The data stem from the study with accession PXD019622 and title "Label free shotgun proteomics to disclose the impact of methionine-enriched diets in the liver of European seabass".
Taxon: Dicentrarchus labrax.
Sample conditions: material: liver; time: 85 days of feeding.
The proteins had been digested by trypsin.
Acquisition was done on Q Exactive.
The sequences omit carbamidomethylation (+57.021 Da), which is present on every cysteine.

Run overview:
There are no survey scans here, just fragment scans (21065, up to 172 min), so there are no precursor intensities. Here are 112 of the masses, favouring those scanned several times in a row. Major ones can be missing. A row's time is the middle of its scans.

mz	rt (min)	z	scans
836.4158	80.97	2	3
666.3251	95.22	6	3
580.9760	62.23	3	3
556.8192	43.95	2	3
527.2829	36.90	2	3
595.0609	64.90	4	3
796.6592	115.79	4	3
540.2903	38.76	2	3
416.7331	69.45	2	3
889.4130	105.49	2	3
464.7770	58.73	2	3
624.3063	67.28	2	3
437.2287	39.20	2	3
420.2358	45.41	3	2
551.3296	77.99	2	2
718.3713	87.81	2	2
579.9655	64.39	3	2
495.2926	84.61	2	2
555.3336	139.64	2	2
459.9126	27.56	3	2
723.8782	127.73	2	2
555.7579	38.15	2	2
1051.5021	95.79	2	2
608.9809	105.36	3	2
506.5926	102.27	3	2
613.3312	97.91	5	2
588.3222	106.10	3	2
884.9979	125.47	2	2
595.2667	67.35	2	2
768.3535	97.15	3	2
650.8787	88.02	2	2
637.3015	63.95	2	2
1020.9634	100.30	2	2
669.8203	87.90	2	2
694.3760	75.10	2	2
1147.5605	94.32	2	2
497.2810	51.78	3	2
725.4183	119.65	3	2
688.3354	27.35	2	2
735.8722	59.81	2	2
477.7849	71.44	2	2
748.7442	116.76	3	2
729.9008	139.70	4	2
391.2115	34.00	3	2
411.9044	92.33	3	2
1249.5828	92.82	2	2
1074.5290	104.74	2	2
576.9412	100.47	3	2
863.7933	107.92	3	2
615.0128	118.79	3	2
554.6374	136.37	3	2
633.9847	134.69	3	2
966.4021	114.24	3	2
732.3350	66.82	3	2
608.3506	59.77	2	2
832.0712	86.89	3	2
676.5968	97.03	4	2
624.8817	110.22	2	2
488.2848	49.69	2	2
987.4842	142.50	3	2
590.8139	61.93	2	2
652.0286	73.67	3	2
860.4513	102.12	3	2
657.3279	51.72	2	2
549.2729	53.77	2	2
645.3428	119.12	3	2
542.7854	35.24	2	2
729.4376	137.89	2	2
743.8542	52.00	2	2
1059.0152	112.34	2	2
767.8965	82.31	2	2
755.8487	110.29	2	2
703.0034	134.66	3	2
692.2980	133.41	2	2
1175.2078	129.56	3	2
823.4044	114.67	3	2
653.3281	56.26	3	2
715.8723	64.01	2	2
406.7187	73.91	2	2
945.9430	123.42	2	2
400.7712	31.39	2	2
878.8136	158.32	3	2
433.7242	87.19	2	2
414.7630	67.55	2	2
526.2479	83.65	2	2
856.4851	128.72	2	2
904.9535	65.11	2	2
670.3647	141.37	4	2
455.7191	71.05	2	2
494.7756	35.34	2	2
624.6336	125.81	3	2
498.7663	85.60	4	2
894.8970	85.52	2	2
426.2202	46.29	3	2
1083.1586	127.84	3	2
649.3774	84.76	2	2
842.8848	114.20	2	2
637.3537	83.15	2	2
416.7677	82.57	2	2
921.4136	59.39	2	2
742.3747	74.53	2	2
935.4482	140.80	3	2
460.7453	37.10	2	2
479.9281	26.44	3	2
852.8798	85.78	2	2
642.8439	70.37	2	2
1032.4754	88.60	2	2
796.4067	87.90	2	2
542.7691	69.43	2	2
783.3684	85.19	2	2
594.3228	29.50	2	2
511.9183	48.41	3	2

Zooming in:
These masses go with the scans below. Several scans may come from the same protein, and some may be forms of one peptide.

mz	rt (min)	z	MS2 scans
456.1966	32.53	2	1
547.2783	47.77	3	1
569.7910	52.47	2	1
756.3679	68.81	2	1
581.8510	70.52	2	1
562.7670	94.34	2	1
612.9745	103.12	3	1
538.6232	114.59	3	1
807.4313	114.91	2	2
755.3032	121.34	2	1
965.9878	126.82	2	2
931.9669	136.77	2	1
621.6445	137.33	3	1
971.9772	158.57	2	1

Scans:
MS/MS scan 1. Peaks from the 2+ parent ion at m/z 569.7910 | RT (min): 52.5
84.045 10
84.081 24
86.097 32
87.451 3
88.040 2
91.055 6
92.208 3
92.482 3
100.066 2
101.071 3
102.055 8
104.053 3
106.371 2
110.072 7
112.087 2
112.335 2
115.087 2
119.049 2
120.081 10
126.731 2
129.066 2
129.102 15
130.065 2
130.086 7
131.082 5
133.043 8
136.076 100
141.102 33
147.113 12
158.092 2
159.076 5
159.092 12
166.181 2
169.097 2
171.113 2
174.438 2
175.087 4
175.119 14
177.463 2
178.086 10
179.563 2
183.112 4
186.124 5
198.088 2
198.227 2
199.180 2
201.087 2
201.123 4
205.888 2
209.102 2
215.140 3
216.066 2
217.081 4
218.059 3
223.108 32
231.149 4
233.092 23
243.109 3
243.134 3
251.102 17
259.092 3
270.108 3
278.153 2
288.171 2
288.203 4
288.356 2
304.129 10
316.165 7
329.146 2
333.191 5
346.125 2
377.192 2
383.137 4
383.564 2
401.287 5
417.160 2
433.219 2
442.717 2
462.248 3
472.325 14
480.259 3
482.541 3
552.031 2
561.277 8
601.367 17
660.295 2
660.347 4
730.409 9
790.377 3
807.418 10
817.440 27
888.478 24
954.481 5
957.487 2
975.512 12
Interpretation: YSASEEALLR
Confidence: near certain
Other contenders: none
Protein: Protein NLRC3 (A0A8P4GJJ2)
Peak assignments: Imm-E-H2O 84.045; Imm-L/I 86.097; Imm-E 102.055; Imm-R-NH3 112.087; int(SA-CO) 131.082; Imm-Y 136.076; y1-NH3+ 158.092; int(SA) 159.076; y1+ 175.119; int(EA) 201.087; int(SE) 217.081; a2+ 223.108; b2-H2O+ 233.092; b2+ 251.102; int(EE) 259.092; y2+ 288.203; b3-H2O+ 304.129; int(SEE) 346.125; y3+ 401.287; int(ASEE) 417.160; y4+ 472.325; parent-NH3++ 561.277; y5+ 601.367; y6+ 730.409; y7+ 817.440; y8+ 888.478; y9+ 975.512

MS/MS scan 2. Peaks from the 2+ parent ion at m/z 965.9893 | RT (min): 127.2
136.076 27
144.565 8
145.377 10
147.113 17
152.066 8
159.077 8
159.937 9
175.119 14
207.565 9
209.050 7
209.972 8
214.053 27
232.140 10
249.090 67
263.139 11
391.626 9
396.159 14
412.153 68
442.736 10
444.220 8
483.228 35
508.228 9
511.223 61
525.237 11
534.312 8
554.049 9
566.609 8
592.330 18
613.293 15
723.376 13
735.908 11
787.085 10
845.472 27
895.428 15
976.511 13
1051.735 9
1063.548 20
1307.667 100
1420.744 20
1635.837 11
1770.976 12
Interpretation: TM[+15.9949]YVIPFSMGPVGSTLSK
Confidence: near certain
Other contenders: none
Protein: phosphoenolpyruvate carboxykinase (GTP) (pck2, A0A8C4DW15)
Peak assignments: Imm-Y 136.076; y1+ 147.113; b2+ 249.090; int(YV) 263.139; b3+ 412.153; a4+ 483.228; b4+ 511.223; y6+ 592.330; y9+ 845.472; y10+ 976.511; y11+ 1063.548; y13+ 1307.667; y14+ 1420.744

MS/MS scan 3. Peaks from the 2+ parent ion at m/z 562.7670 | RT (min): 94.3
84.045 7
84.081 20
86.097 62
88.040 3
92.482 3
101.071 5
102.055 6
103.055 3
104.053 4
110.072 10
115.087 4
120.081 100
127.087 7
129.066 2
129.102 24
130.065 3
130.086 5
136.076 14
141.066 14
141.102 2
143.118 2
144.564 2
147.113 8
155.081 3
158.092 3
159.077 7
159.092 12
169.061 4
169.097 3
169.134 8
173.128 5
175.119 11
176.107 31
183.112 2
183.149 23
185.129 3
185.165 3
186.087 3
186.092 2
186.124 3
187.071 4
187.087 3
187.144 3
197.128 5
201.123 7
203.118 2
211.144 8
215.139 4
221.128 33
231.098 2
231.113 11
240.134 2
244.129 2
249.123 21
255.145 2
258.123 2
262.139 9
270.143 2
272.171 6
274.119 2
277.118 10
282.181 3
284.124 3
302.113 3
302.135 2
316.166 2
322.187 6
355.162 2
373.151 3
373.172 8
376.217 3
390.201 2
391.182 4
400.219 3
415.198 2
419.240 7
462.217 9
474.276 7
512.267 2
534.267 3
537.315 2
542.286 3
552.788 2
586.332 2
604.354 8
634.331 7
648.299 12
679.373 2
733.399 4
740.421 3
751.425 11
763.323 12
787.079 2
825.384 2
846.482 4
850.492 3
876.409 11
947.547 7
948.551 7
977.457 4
Interpretation: FTLDWAEDK
Confidence: near certain
Other contenders: none
Protein: Protein NLRC3 (A0A8P4GJJ2)
Peak assignments: Imm-E-H2O 84.045; Imm-K-NH3 84.081; Imm-L/I 86.097; Imm-D 88.040; Imm-E 102.055; Imm-F 120.081; y1-H2O+ 129.102; y1-NH3+ 130.086; y1+ 147.113; Imm-W 159.092; int(TL-CO) 187.144; int(TL-H2O) 197.128; int(TL) 215.139; a2+ 221.128; b2-H2O+ 231.113; y2-H2O+ 244.129; b2+ 249.123; int(WA) 258.123; y2+ 262.139; int(DW-CO) 274.119; int(DW) 302.113; int(DWA) 373.151; y3-H2O+ 373.172; y3+ 391.182; int(LDW) 415.198; y4+ 462.217; y5+ 648.299; y6+ 763.323; y7+ 876.409; y8+ 977.457

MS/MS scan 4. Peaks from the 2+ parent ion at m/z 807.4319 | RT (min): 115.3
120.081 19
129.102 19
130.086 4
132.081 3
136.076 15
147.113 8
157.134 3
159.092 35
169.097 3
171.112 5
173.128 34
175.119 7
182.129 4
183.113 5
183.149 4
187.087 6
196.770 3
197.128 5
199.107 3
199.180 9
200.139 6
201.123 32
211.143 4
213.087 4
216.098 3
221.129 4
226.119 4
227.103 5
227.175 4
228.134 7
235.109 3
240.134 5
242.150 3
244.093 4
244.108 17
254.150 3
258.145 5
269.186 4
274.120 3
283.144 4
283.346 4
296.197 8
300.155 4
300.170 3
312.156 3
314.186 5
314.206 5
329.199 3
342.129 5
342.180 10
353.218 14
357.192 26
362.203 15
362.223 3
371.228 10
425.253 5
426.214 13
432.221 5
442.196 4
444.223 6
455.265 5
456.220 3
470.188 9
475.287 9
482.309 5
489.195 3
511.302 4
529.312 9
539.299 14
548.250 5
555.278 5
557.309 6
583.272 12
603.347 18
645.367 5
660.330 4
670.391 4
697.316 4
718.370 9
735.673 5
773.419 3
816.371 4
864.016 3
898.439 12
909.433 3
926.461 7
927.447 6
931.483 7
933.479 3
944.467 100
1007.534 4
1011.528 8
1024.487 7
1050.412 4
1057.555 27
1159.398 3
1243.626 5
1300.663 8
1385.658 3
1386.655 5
Interpretation: SIIGWLPEDGAINTK
Confidence: near certain
Other contenders: none
Protein: phosphoenolpyruvate carboxykinase (GTP) (pck2, A0A8C4DW15)
Peak assignments: y1-H2O+ 129.102; y1-NH3+ 130.086; y1+ 147.113; Imm-W 159.092; int(IG) 171.112; a2+ 173.128; b2-H2O+ 183.113; int(LP-CO) 183.149; int(PE-CO) 199.107; int(II-CO) 199.180; int(IN-CO) 200.139; b2+ 201.123; int(LP) 211.143; int(NT) 216.098; int(PE) 227.103; int(II) 227.175; int(IN) 228.134; int(GAI) 242.150; int(DGA) 244.093; int(GW) 244.108; b3-H2O+ 296.197; int(WL) 300.170; b3+ 314.206; int(PED) 342.129; b4-H2O+ 353.218; int(IGW) 357.192; y3+ 362.203; b4+ 371.228; int(PEDGA) 470.188; y4+ 475.287; a5+ 529.312; b5-H2O+ 539.299; b5+ 557.309; int(PEDGAI) 583.272; y6+ 603.347; b6+ 670.391; y7+ 718.370; y9-H2O+ 926.461; y9-NH3+ 927.447; y9+ 944.467; b9+ 1011.528; y10+ 1057.555; y11+ 1243.626; y12+ 1300.663

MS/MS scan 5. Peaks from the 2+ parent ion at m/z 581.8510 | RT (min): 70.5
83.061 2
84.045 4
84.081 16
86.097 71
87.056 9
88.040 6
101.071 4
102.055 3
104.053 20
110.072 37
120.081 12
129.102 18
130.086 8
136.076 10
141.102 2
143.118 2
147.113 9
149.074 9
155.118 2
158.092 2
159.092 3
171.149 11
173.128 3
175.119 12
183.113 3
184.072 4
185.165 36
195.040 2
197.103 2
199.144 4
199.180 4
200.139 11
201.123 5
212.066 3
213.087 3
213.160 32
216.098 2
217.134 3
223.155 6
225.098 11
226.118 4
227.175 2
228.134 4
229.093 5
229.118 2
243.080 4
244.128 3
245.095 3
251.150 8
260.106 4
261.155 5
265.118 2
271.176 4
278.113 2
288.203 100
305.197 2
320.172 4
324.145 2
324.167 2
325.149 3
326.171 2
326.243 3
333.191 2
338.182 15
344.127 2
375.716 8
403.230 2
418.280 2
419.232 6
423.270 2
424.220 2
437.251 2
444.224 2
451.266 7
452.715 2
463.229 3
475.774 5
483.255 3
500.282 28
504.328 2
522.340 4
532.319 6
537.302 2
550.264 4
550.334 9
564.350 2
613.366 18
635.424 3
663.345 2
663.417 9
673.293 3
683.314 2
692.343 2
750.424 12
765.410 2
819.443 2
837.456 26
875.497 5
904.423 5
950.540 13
Interpretation: VLISHLPDLR
Confidence: near certain
Other contenders: none
Protein: phosphoenolpyruvate carboxykinase (GTP) (pck2, A0A8C4DW15)
Peak assignments: Imm-L/I 86.097; Imm-D 88.040; Imm-H 110.072; y1-NH3+ 158.092; int(IS-CO) 173.128; y1+ 175.119; int(IS-H2O) 183.113; a2+ 185.165; int(SH-CO) 197.103; int(LI-CO) 199.180; int(IS) 201.123; int(PD) 213.087; b2+ 213.160; int(HL-CO) 223.155; int(SH) 225.098; int(LI) 227.175; int(DL) 229.118; int(HL) 251.150; y2-NH3+ 271.176; y2+ 288.203; int(ISH-H2O) 320.172; int(LPD) 326.171; b3+ 326.243; int(ISH) 338.182; y6++ 375.716; y3+ 403.230; y7++ 419.232; int(LISH) 451.266; int(HLPD) 463.229; y8++ 475.774; y4-NH3+ 483.255; y4+ 500.282; a5+ 522.340; y9++ 532.319; b5+ 550.334; y5+ 613.366; a6+ 635.424; b6+ 663.417; y6+ 750.424; y7-H2O+ 819.443; y7+ 837.456; b8+ 875.497; y8+ 950.540

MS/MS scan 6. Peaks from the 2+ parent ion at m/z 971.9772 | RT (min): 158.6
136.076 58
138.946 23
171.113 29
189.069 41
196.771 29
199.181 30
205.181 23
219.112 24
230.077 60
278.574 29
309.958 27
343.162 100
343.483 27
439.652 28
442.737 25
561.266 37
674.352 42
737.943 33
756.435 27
Interpretation: NDIFAIGSLMDDYLGLVS
Confidence: toss-up
Other contenders: none
Protein: DNA-directed RNA polymerase subunit (A0A8C4GRG4), if the peptide is right
Peak assignments: Imm-Y 136.076; int(IG) 171.113; int(FA) 219.112; b2+ 230.077; b3+ 343.162; b5+ 561.266; b6+ 674.352

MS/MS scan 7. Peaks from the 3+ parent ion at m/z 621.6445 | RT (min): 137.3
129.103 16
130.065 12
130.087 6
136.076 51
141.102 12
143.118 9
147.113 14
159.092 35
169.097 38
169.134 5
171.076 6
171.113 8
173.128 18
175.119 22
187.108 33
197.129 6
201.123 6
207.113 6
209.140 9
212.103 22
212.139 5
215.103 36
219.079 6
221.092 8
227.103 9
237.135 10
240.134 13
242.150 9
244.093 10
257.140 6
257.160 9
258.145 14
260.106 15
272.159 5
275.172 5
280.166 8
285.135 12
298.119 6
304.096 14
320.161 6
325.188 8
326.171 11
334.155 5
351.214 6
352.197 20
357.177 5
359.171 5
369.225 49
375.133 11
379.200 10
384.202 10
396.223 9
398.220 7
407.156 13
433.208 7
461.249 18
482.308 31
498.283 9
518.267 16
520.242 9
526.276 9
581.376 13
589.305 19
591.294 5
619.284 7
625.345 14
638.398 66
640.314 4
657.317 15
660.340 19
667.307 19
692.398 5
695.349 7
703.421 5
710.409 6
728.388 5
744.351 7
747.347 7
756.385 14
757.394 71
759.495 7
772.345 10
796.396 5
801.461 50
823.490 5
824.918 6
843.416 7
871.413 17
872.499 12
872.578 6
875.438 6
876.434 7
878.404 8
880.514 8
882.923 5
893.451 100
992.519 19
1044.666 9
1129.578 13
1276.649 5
Interpretation: VDMGALFHVPTSFWQK
Confidence: near certain
Other contenders: none
Protein: phosphoenolpyruvate carboxykinase (GTP) (pck2, A0A8C4DW15)
Peak assignments: y1-H2O+ 129.103; y1-NH3+ 130.087; y1+ 147.113; Imm-W 159.092; a2+ 187.108; b2+ 215.103; int(GAL) 242.150; y2-H2O+ 257.160; y2-NH3+ 258.145; int(MGA) 260.106; y2+ 275.172; int(DMG) 304.096; int(DMGA) 375.133; int(FHV) 384.202; int(LFH) 398.220; int(PTSF) 433.208; y3+ 461.249; y4-NH3+ 591.294; int(PTSFW) 619.284; y5+ 695.349; int(PTSFWQ) 747.347; y6+ 796.396; y14++ 824.918; a8+ 843.416; b8+ 871.413; y7-H2O+ 875.438; y7+ 893.451; y8+ 992.519; y9+ 1129.578; y10+ 1276.649
Likely co-fragmented peptide: LGLPEVTLGLLPAAGGTQR [z=3] - b2+ 171.113; y1+ 175.119; y5+ 518.267; y6+ 589.305; y7+ 660.340; b7+ 710.409; y8+ 757.394; b8+ 823.490; b9+ 880.514

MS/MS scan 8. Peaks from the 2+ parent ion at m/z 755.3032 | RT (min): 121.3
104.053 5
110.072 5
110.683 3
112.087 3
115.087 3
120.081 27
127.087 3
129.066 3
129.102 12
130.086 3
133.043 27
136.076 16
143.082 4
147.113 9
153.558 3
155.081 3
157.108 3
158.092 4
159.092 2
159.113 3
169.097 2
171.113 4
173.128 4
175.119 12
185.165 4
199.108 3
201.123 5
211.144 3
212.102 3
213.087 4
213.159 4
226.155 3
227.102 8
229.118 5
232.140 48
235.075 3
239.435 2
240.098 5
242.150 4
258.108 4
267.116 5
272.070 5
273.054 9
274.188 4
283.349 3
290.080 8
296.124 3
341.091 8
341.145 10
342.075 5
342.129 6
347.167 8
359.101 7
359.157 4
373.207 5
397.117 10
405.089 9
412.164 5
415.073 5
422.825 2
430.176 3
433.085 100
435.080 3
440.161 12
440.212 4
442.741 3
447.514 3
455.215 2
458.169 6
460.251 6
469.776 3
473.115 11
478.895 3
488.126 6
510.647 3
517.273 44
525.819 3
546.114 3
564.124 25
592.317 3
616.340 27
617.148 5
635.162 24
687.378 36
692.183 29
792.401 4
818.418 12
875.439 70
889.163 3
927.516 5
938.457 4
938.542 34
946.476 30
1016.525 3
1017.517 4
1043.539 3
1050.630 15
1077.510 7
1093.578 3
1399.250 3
Interpretation: no confident match

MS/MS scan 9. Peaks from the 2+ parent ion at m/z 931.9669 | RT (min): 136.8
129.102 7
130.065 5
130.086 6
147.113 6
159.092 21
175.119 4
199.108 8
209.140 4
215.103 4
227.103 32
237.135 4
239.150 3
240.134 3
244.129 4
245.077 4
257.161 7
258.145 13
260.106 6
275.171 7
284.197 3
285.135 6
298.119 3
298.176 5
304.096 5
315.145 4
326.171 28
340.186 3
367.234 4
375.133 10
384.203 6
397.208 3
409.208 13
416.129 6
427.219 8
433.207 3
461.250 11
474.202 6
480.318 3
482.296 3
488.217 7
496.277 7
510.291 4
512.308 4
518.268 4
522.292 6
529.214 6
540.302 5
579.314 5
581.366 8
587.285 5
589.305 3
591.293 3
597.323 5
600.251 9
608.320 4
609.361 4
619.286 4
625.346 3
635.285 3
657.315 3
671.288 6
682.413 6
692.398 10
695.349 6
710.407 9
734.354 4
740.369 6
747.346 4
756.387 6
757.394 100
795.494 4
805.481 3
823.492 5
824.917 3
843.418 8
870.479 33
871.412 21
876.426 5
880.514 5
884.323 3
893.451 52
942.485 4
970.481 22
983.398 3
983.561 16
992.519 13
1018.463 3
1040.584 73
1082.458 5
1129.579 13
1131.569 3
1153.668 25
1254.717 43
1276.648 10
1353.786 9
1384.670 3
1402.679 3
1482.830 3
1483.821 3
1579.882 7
Same neutral mass as scan 7, at another charge. Recurring here: scan 7's y2+, y3+, y5+, y7+, y8+, y9+, y10+ and y14++.
Interpretation: VDMGALFHVPTSFWQK
Confidence: near certain
Other contenders: none
Protein: phosphoenolpyruvate carboxykinase (GTP) (pck2, A0A8C4DW15)
Peak assignments: y1-H2O+ 129.102; y1-NH3+ 130.086; y1+ 147.113; Imm-W 159.092; b2+ 215.103; y2-H2O+ 257.161; y2-NH3+ 258.145; int(MGA) 260.106; y2+ 275.171; int(VPT) 298.176; int(DMG) 304.096; int(DMGA) 375.133; int(FHV) 384.203; int(PTSF) 433.207; y3+ 461.250; b5+ 474.202; b6+ 587.285; y4-NH3+ 591.293; y4+ 608.320; int(PTSFW) 619.286; y5+ 695.349; b7+ 734.354; int(PTSFWQ) 747.346; y14++ 824.917; a8+ 843.418; b8+ 871.412; y7-NH3+ 876.426; y7+ 893.451; a9+ 942.485; b9+ 970.481; y8+ 992.519; y9+ 1129.579; y10+ 1276.648; b13-H2O+ 1384.670; b13+ 1402.679
Likely co-fragmented peptide: LGLPEVTLGLLPAAGGTQR [z=2] - y1+ 175.119; b3+ 284.197; b5+ 510.291; y5+ 518.268; y6+ 589.305; b6+ 609.361; b7+ 710.407; y8+ 757.394; b8+ 823.492; y9+ 870.479; b9+ 880.514; y10+ 983.561; y11+ 1040.584; y12+ 1153.668; y13+ 1254.717; y14+ 1353.786; y15+ 1482.830; y16+ 1579.882

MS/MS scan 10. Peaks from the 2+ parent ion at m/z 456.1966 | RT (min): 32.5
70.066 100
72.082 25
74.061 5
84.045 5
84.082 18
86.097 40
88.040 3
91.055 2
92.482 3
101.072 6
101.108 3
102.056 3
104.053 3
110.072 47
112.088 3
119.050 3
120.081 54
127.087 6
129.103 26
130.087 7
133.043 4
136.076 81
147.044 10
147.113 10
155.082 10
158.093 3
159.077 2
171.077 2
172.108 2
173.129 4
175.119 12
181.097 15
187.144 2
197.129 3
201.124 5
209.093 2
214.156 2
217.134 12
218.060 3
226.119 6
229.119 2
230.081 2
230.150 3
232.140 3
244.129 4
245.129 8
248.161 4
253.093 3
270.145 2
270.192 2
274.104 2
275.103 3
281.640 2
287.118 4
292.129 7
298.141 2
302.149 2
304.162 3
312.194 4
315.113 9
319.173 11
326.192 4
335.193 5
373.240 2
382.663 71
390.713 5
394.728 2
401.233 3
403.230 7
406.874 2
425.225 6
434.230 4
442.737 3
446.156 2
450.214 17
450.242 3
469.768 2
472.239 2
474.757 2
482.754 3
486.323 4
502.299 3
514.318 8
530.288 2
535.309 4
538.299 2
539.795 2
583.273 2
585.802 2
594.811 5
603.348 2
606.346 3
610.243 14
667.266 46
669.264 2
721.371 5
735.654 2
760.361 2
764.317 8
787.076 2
Interpretation: FPGCMSGR
Confidence: near certain
Other contenders: none
Protein: phosphoenolpyruvate carboxykinase (GTP) (pck2, A0A8C4DW15)
Peak assignments: Imm-P 70.066; Imm-M 104.053; Imm-R-NH3 112.088; Imm-F 120.081; int(PG-CO) 127.087; Imm-C(cam) 133.043; int(PG) 155.082; y1-NH3+ 158.093; y1+ 175.119; a2+ 217.134; int(GC) 218.060; y2+ 232.140; b2+ 245.129; b3+ 302.149; int(PGC) 315.113; y3+ 319.173; y7++ 382.663; int(PGCM) 446.156; y4+ 450.214; y5+ 610.243; y6+ 667.266; y7+ 764.317

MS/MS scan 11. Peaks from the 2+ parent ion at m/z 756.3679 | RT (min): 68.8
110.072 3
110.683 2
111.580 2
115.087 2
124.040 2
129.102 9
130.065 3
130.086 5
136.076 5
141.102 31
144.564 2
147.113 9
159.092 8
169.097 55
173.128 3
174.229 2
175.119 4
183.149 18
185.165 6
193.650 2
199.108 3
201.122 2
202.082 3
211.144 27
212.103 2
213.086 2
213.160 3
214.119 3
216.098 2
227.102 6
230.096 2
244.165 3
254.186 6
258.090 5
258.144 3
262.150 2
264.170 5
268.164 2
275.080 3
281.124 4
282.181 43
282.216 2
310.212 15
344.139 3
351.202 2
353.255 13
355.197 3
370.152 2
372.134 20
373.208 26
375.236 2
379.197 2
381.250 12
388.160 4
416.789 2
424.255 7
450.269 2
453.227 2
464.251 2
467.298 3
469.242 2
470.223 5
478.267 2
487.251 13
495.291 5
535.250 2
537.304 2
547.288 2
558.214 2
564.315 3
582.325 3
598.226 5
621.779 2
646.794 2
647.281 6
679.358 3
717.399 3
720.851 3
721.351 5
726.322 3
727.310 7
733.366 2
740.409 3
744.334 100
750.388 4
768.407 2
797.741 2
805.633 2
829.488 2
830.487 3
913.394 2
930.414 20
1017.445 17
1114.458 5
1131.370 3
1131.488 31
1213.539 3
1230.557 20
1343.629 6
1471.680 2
Interpretation: APLVNSWPCNPEK
Confidence: near certain
Other contenders: none
Protein: phosphoenolpyruvate carboxykinase (GTP) (pck2, A0A8C4DW15)
Peak assignments: y1-H2O+ 129.102; y1-NH3+ 130.086; a2+ 141.102; y1+ 147.113; Imm-W 159.092; b2+ 169.097; int(PL-CO) 183.149; int(LV-CO) 185.165; int(PE-CO) 199.108; int(NS) 202.082; int(PL) 211.144; int(NP) 212.103; int(LV) 213.160; int(VN) 214.119; int(PE) 227.102; int(PC-CO) 230.096; a3+ 254.186; int(PC) 258.090; y2-H2O+ 258.144; b3-H2O+ 264.170; int(CN) 275.080; b3+ 282.181; int(PLV) 310.212; a4+ 353.255; y3-H2O+ 355.197; int(NSW-H2O) 370.152; int(PCN) 372.134; y3+ 373.208; b4+ 381.250; int(NSW) 388.160; int(PLVN) 424.255; a5+ 467.298; y4-H2O+ 469.242; y4-NH3+ 470.223; b5-NH3+ 478.267; y4+ 487.251; b5+ 495.291; int(WPCN) 558.214; b6-H2O+ 564.315; b6+ 582.325; int(PCNPE) 598.226; y5+ 647.281; y12++ 720.851; y6-H2O+ 726.322; y6-NH3+ 727.310; a7+ 740.409; y6+ 744.334; b7-H2O+ 750.388; b7+ 768.407; y7-NH3+ 913.394; y7+ 930.414; y8+ 1017.445; y9-NH3+ 1114.458; y9+ 1131.488; y10-NH3+ 1213.539; y10+ 1230.557

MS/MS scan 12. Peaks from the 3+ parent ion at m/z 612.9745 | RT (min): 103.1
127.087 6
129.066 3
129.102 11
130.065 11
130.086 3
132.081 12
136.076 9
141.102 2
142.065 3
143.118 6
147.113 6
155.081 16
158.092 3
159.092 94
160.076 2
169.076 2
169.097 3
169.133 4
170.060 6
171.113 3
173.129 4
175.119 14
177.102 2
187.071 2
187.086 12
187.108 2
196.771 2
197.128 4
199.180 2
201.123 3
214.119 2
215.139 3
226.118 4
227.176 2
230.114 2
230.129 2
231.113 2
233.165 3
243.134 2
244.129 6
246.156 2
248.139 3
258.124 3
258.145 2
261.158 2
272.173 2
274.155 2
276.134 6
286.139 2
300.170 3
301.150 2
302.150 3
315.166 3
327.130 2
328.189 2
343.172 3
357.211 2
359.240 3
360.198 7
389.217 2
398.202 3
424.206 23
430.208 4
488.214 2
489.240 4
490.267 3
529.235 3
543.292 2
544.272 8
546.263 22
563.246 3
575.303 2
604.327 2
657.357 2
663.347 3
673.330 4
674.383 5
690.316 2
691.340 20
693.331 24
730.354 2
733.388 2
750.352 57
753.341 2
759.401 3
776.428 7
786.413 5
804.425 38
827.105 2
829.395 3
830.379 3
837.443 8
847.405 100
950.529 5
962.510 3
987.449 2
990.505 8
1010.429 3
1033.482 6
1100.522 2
Interpretation: KDATGAFLWPGFGENAR
Confidence: near certain
Other contenders: none
Protein: phosphoenolpyruvate carboxykinase (GTP) (pck2, A0A8C4DW15)
Peak assignments: int(PG-CO) 127.087; int(GA) 129.066; int(PG) 155.081; y1-NH3+ 158.092; Imm-W 159.092; y1+ 175.119; int(DA) 187.071; b2-H2O+ 226.118; int(ATG) 230.114; int(FL-CO) 233.165; b2+ 244.129; y2+ 246.156; int(FL) 261.158; int(GAF) 276.134; int(LW) 300.170; int(ATGA) 301.150; int(PGF) 302.150; b3+ 315.166; y3-NH3+ 343.172; y3+ 360.198; int(GAFL) 389.217; b4-H2O+ 398.202; y8++ 424.206; int(PGFGE) 488.214; y4+ 489.240; y5-NH3+ 529.235; b6+ 544.272; y5+ 546.263; a7+ 663.347; b7-H2O+ 673.330; b7+ 691.340; y6+ 693.331; b14-H2O++ 730.354; y7+ 750.352; a8+ 776.428; b8-H2O+ 786.413; b8+ 804.425; y8-H2O+ 829.395; y8-NH3+ 830.379; y8+ 847.405; a9+ 962.510; b9+ 990.505; y9+ 1033.482

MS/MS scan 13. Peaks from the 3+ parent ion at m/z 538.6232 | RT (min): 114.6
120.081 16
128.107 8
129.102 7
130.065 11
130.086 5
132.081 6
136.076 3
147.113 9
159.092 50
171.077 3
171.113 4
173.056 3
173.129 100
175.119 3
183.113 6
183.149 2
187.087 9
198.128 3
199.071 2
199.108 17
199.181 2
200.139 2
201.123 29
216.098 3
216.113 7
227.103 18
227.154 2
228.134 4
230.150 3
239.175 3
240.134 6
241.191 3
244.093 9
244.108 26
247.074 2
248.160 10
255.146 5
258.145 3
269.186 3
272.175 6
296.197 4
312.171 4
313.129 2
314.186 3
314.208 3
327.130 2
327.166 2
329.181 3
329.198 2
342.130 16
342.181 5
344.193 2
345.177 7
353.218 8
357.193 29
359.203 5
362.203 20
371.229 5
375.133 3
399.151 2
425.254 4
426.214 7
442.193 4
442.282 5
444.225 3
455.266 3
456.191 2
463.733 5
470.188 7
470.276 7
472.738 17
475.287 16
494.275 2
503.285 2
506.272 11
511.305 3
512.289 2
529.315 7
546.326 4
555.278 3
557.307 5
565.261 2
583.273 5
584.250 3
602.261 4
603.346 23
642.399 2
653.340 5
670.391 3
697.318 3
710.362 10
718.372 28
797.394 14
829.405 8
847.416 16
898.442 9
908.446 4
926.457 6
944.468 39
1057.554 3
The same neutral mass as scan 4, at another charge. Recurring here: that scan's b6+, y1+, y3+, y4+, y6+, y7+, y9+ and y10+.
Interpretation: SIIGWLPEDGAINTK
Confidence: near certain
Other contenders: none
Protein: phosphoenolpyruvate carboxykinase (GTP) (pck2, A0A8C4DW15)
Peak assignments: y1-H2O+ 129.102; y1-NH3+ 130.086; y1+ 147.113; Imm-W 159.092; int(IG) 171.113; int(DG) 173.056; a2+ 173.129; b2-H2O+ 183.113; int(PE-CO) 199.108; int(IN-CO) 200.139; b2+ 201.123; int(NT) 216.098; int(GW-CO) 216.113; int(PE) 227.103; int(IN) 228.134; y2-H2O+ 230.150; int(DGA) 244.093; int(GW) 244.108; y2+ 248.160; b3-H2O+ 296.197; b3+ 314.208; int(INT) 329.181; int(PED) 342.130; y3-H2O+ 344.193; y3-NH3+ 345.177; b4-H2O+ 353.218; int(IGW) 357.193; y3+ 362.203; b4+ 371.229; int(PEDG) 399.151; y9-H2O++ 463.733; int(PEDGA) 470.188; int(IIGW) 470.276; y9++ 472.738; y4+ 475.287; a5+ 529.315; y5+ 546.326; b5+ 557.307; int(PEDGAI) 583.273; y6+ 603.346; a6+ 642.399; b6+ 670.391; y7+ 718.372; y8-H2O+ 829.405; y8+ 847.416; y9-H2O+ 926.457; y9+ 944.468; y10+ 1057.554

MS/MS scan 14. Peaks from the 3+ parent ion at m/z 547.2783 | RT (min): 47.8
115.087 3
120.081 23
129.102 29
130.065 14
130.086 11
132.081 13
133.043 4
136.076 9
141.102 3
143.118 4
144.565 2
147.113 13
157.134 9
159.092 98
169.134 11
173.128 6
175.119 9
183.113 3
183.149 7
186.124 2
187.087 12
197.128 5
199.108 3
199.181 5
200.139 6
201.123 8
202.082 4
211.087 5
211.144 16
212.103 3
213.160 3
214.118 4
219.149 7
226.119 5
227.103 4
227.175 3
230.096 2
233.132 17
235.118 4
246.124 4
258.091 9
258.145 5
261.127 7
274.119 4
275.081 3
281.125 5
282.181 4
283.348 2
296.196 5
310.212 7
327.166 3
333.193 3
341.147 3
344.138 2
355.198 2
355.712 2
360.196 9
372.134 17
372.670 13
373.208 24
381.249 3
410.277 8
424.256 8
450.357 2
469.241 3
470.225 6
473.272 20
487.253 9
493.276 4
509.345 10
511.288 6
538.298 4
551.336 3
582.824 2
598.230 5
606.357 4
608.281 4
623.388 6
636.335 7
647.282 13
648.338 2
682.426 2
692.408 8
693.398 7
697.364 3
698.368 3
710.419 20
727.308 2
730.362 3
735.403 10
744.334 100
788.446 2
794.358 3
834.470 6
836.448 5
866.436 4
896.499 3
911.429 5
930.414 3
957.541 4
Against scan 11, the neutral mass is about 128.09 Da heavier. Recurring here: scan 11's y1+, y3+, y4+, y5+, y6+ and y7+. Shifted by that mass: scan 11's b3+ to 410.277 (b4+ here), b4+ to 509.345 (b5+ here), b5+ to 623.388 (b6+ here), b6+ to 710.419 (b7+ here), b7+ to 896.499 (b8+ here).
Interpretation: KAPLVNSWPCNPEK
Confidence: near certain
Other contenders: none
Protein: phosphoenolpyruvate carboxykinase (GTP) (pck2, A0A8C4DW15)
Peak assignments: y1-H2O+ 129.102; y1-NH3+ 130.086; Imm-C(cam) 133.043; y1+ 147.113; Imm-W 159.092; b2-NH3+ 183.113; int(PL-CO) 183.149; int(VN-CO) 186.124; b4-NH3++ 197.128; int(PE-CO) 199.108; b2+ 200.139; int(NS) 202.082; int(PL) 211.144; int(NP) 212.103; int(LV) 213.160; int(VN) 214.118; int(PE) 227.103; int(PC-CO) 230.096; int(SW-CO) 246.124; int(PC) 258.091; y2-H2O+ 258.145; int(SW) 274.119; int(CN) 275.081; int(APL) 282.181; int(PLV) 310.212; int(NPE) 341.147; y3-H2O+ 355.198; b7++ 355.712; int(PCN) 372.134; y6++ 372.670; y3+ 373.208; int(APLV) 381.249; b4+ 410.277; int(PLVN) 424.256; y4-H2O+ 469.241; y4-NH3+ 470.225; y4+ 487.253; b5+ 509.345; int(PLVNS) 511.288; int(PCNPE) 598.230; b6-NH3+ 606.357; b6+ 623.388; y5+ 647.282; a7+ 682.426; b7-H2O+ 692.408; b7-NH3+ 693.398; int(PLVNSW) 697.364; b7+ 710.419; y6-NH3+ 727.308; y6+ 744.334; b8+ 896.499; y7+ 930.414

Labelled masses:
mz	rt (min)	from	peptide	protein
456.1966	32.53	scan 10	FPGCMSGR	pck2
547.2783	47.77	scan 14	KAPLVNSWPCNPEK	pck2
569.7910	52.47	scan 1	YSASEEALLR	Protein NLRC3 (A0A8P4GJJ2)
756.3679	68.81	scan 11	APLVNSWPCNPEK	pck2
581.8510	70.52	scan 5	VLISHLPDLR	pck2
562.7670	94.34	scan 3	FTLDWAEDK	Protein NLRC3 (A0A8P4GJJ2)
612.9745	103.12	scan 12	KDATGAFLWPGFGENAR	pck2
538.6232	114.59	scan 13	SIIGWLPEDGAINTK	pck2
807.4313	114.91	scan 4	SIIGWLPEDGAINTK	pck2
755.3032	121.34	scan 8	unknown	-
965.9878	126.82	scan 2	TM[+15.9949]YVIPFSMGPVGSTLSK	pck2
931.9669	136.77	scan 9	VDMGALFHVPTSFWQK	pck2
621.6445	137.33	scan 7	VDMGALFHVPTSFWQK	pck2
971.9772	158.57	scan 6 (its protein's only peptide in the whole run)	NDIFAIGSLMDDYLGLVS (uncertain)	DNA-directed RNA polymerase subunit (A0A8C4GRG4), if the peptide is right (rests on one peptide)

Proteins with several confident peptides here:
- Scans 1 and 3: 2 peptides of Protein NLRC3 (A0A8P4GJJ2). These scans cover residues 296-304 and 766-775 of its 1210 residues.
- Scans 2, 4, 5, 7, 9, 10, 11, 12, 13 and 14: 8 peptides of phosphoenolpyruvate carboxykinase (GTP) (pck2, A0A8C4DW15). These scans cover residues 159-184, 233-256, 549-565, 586-600 and 606-621 of its 655 residues.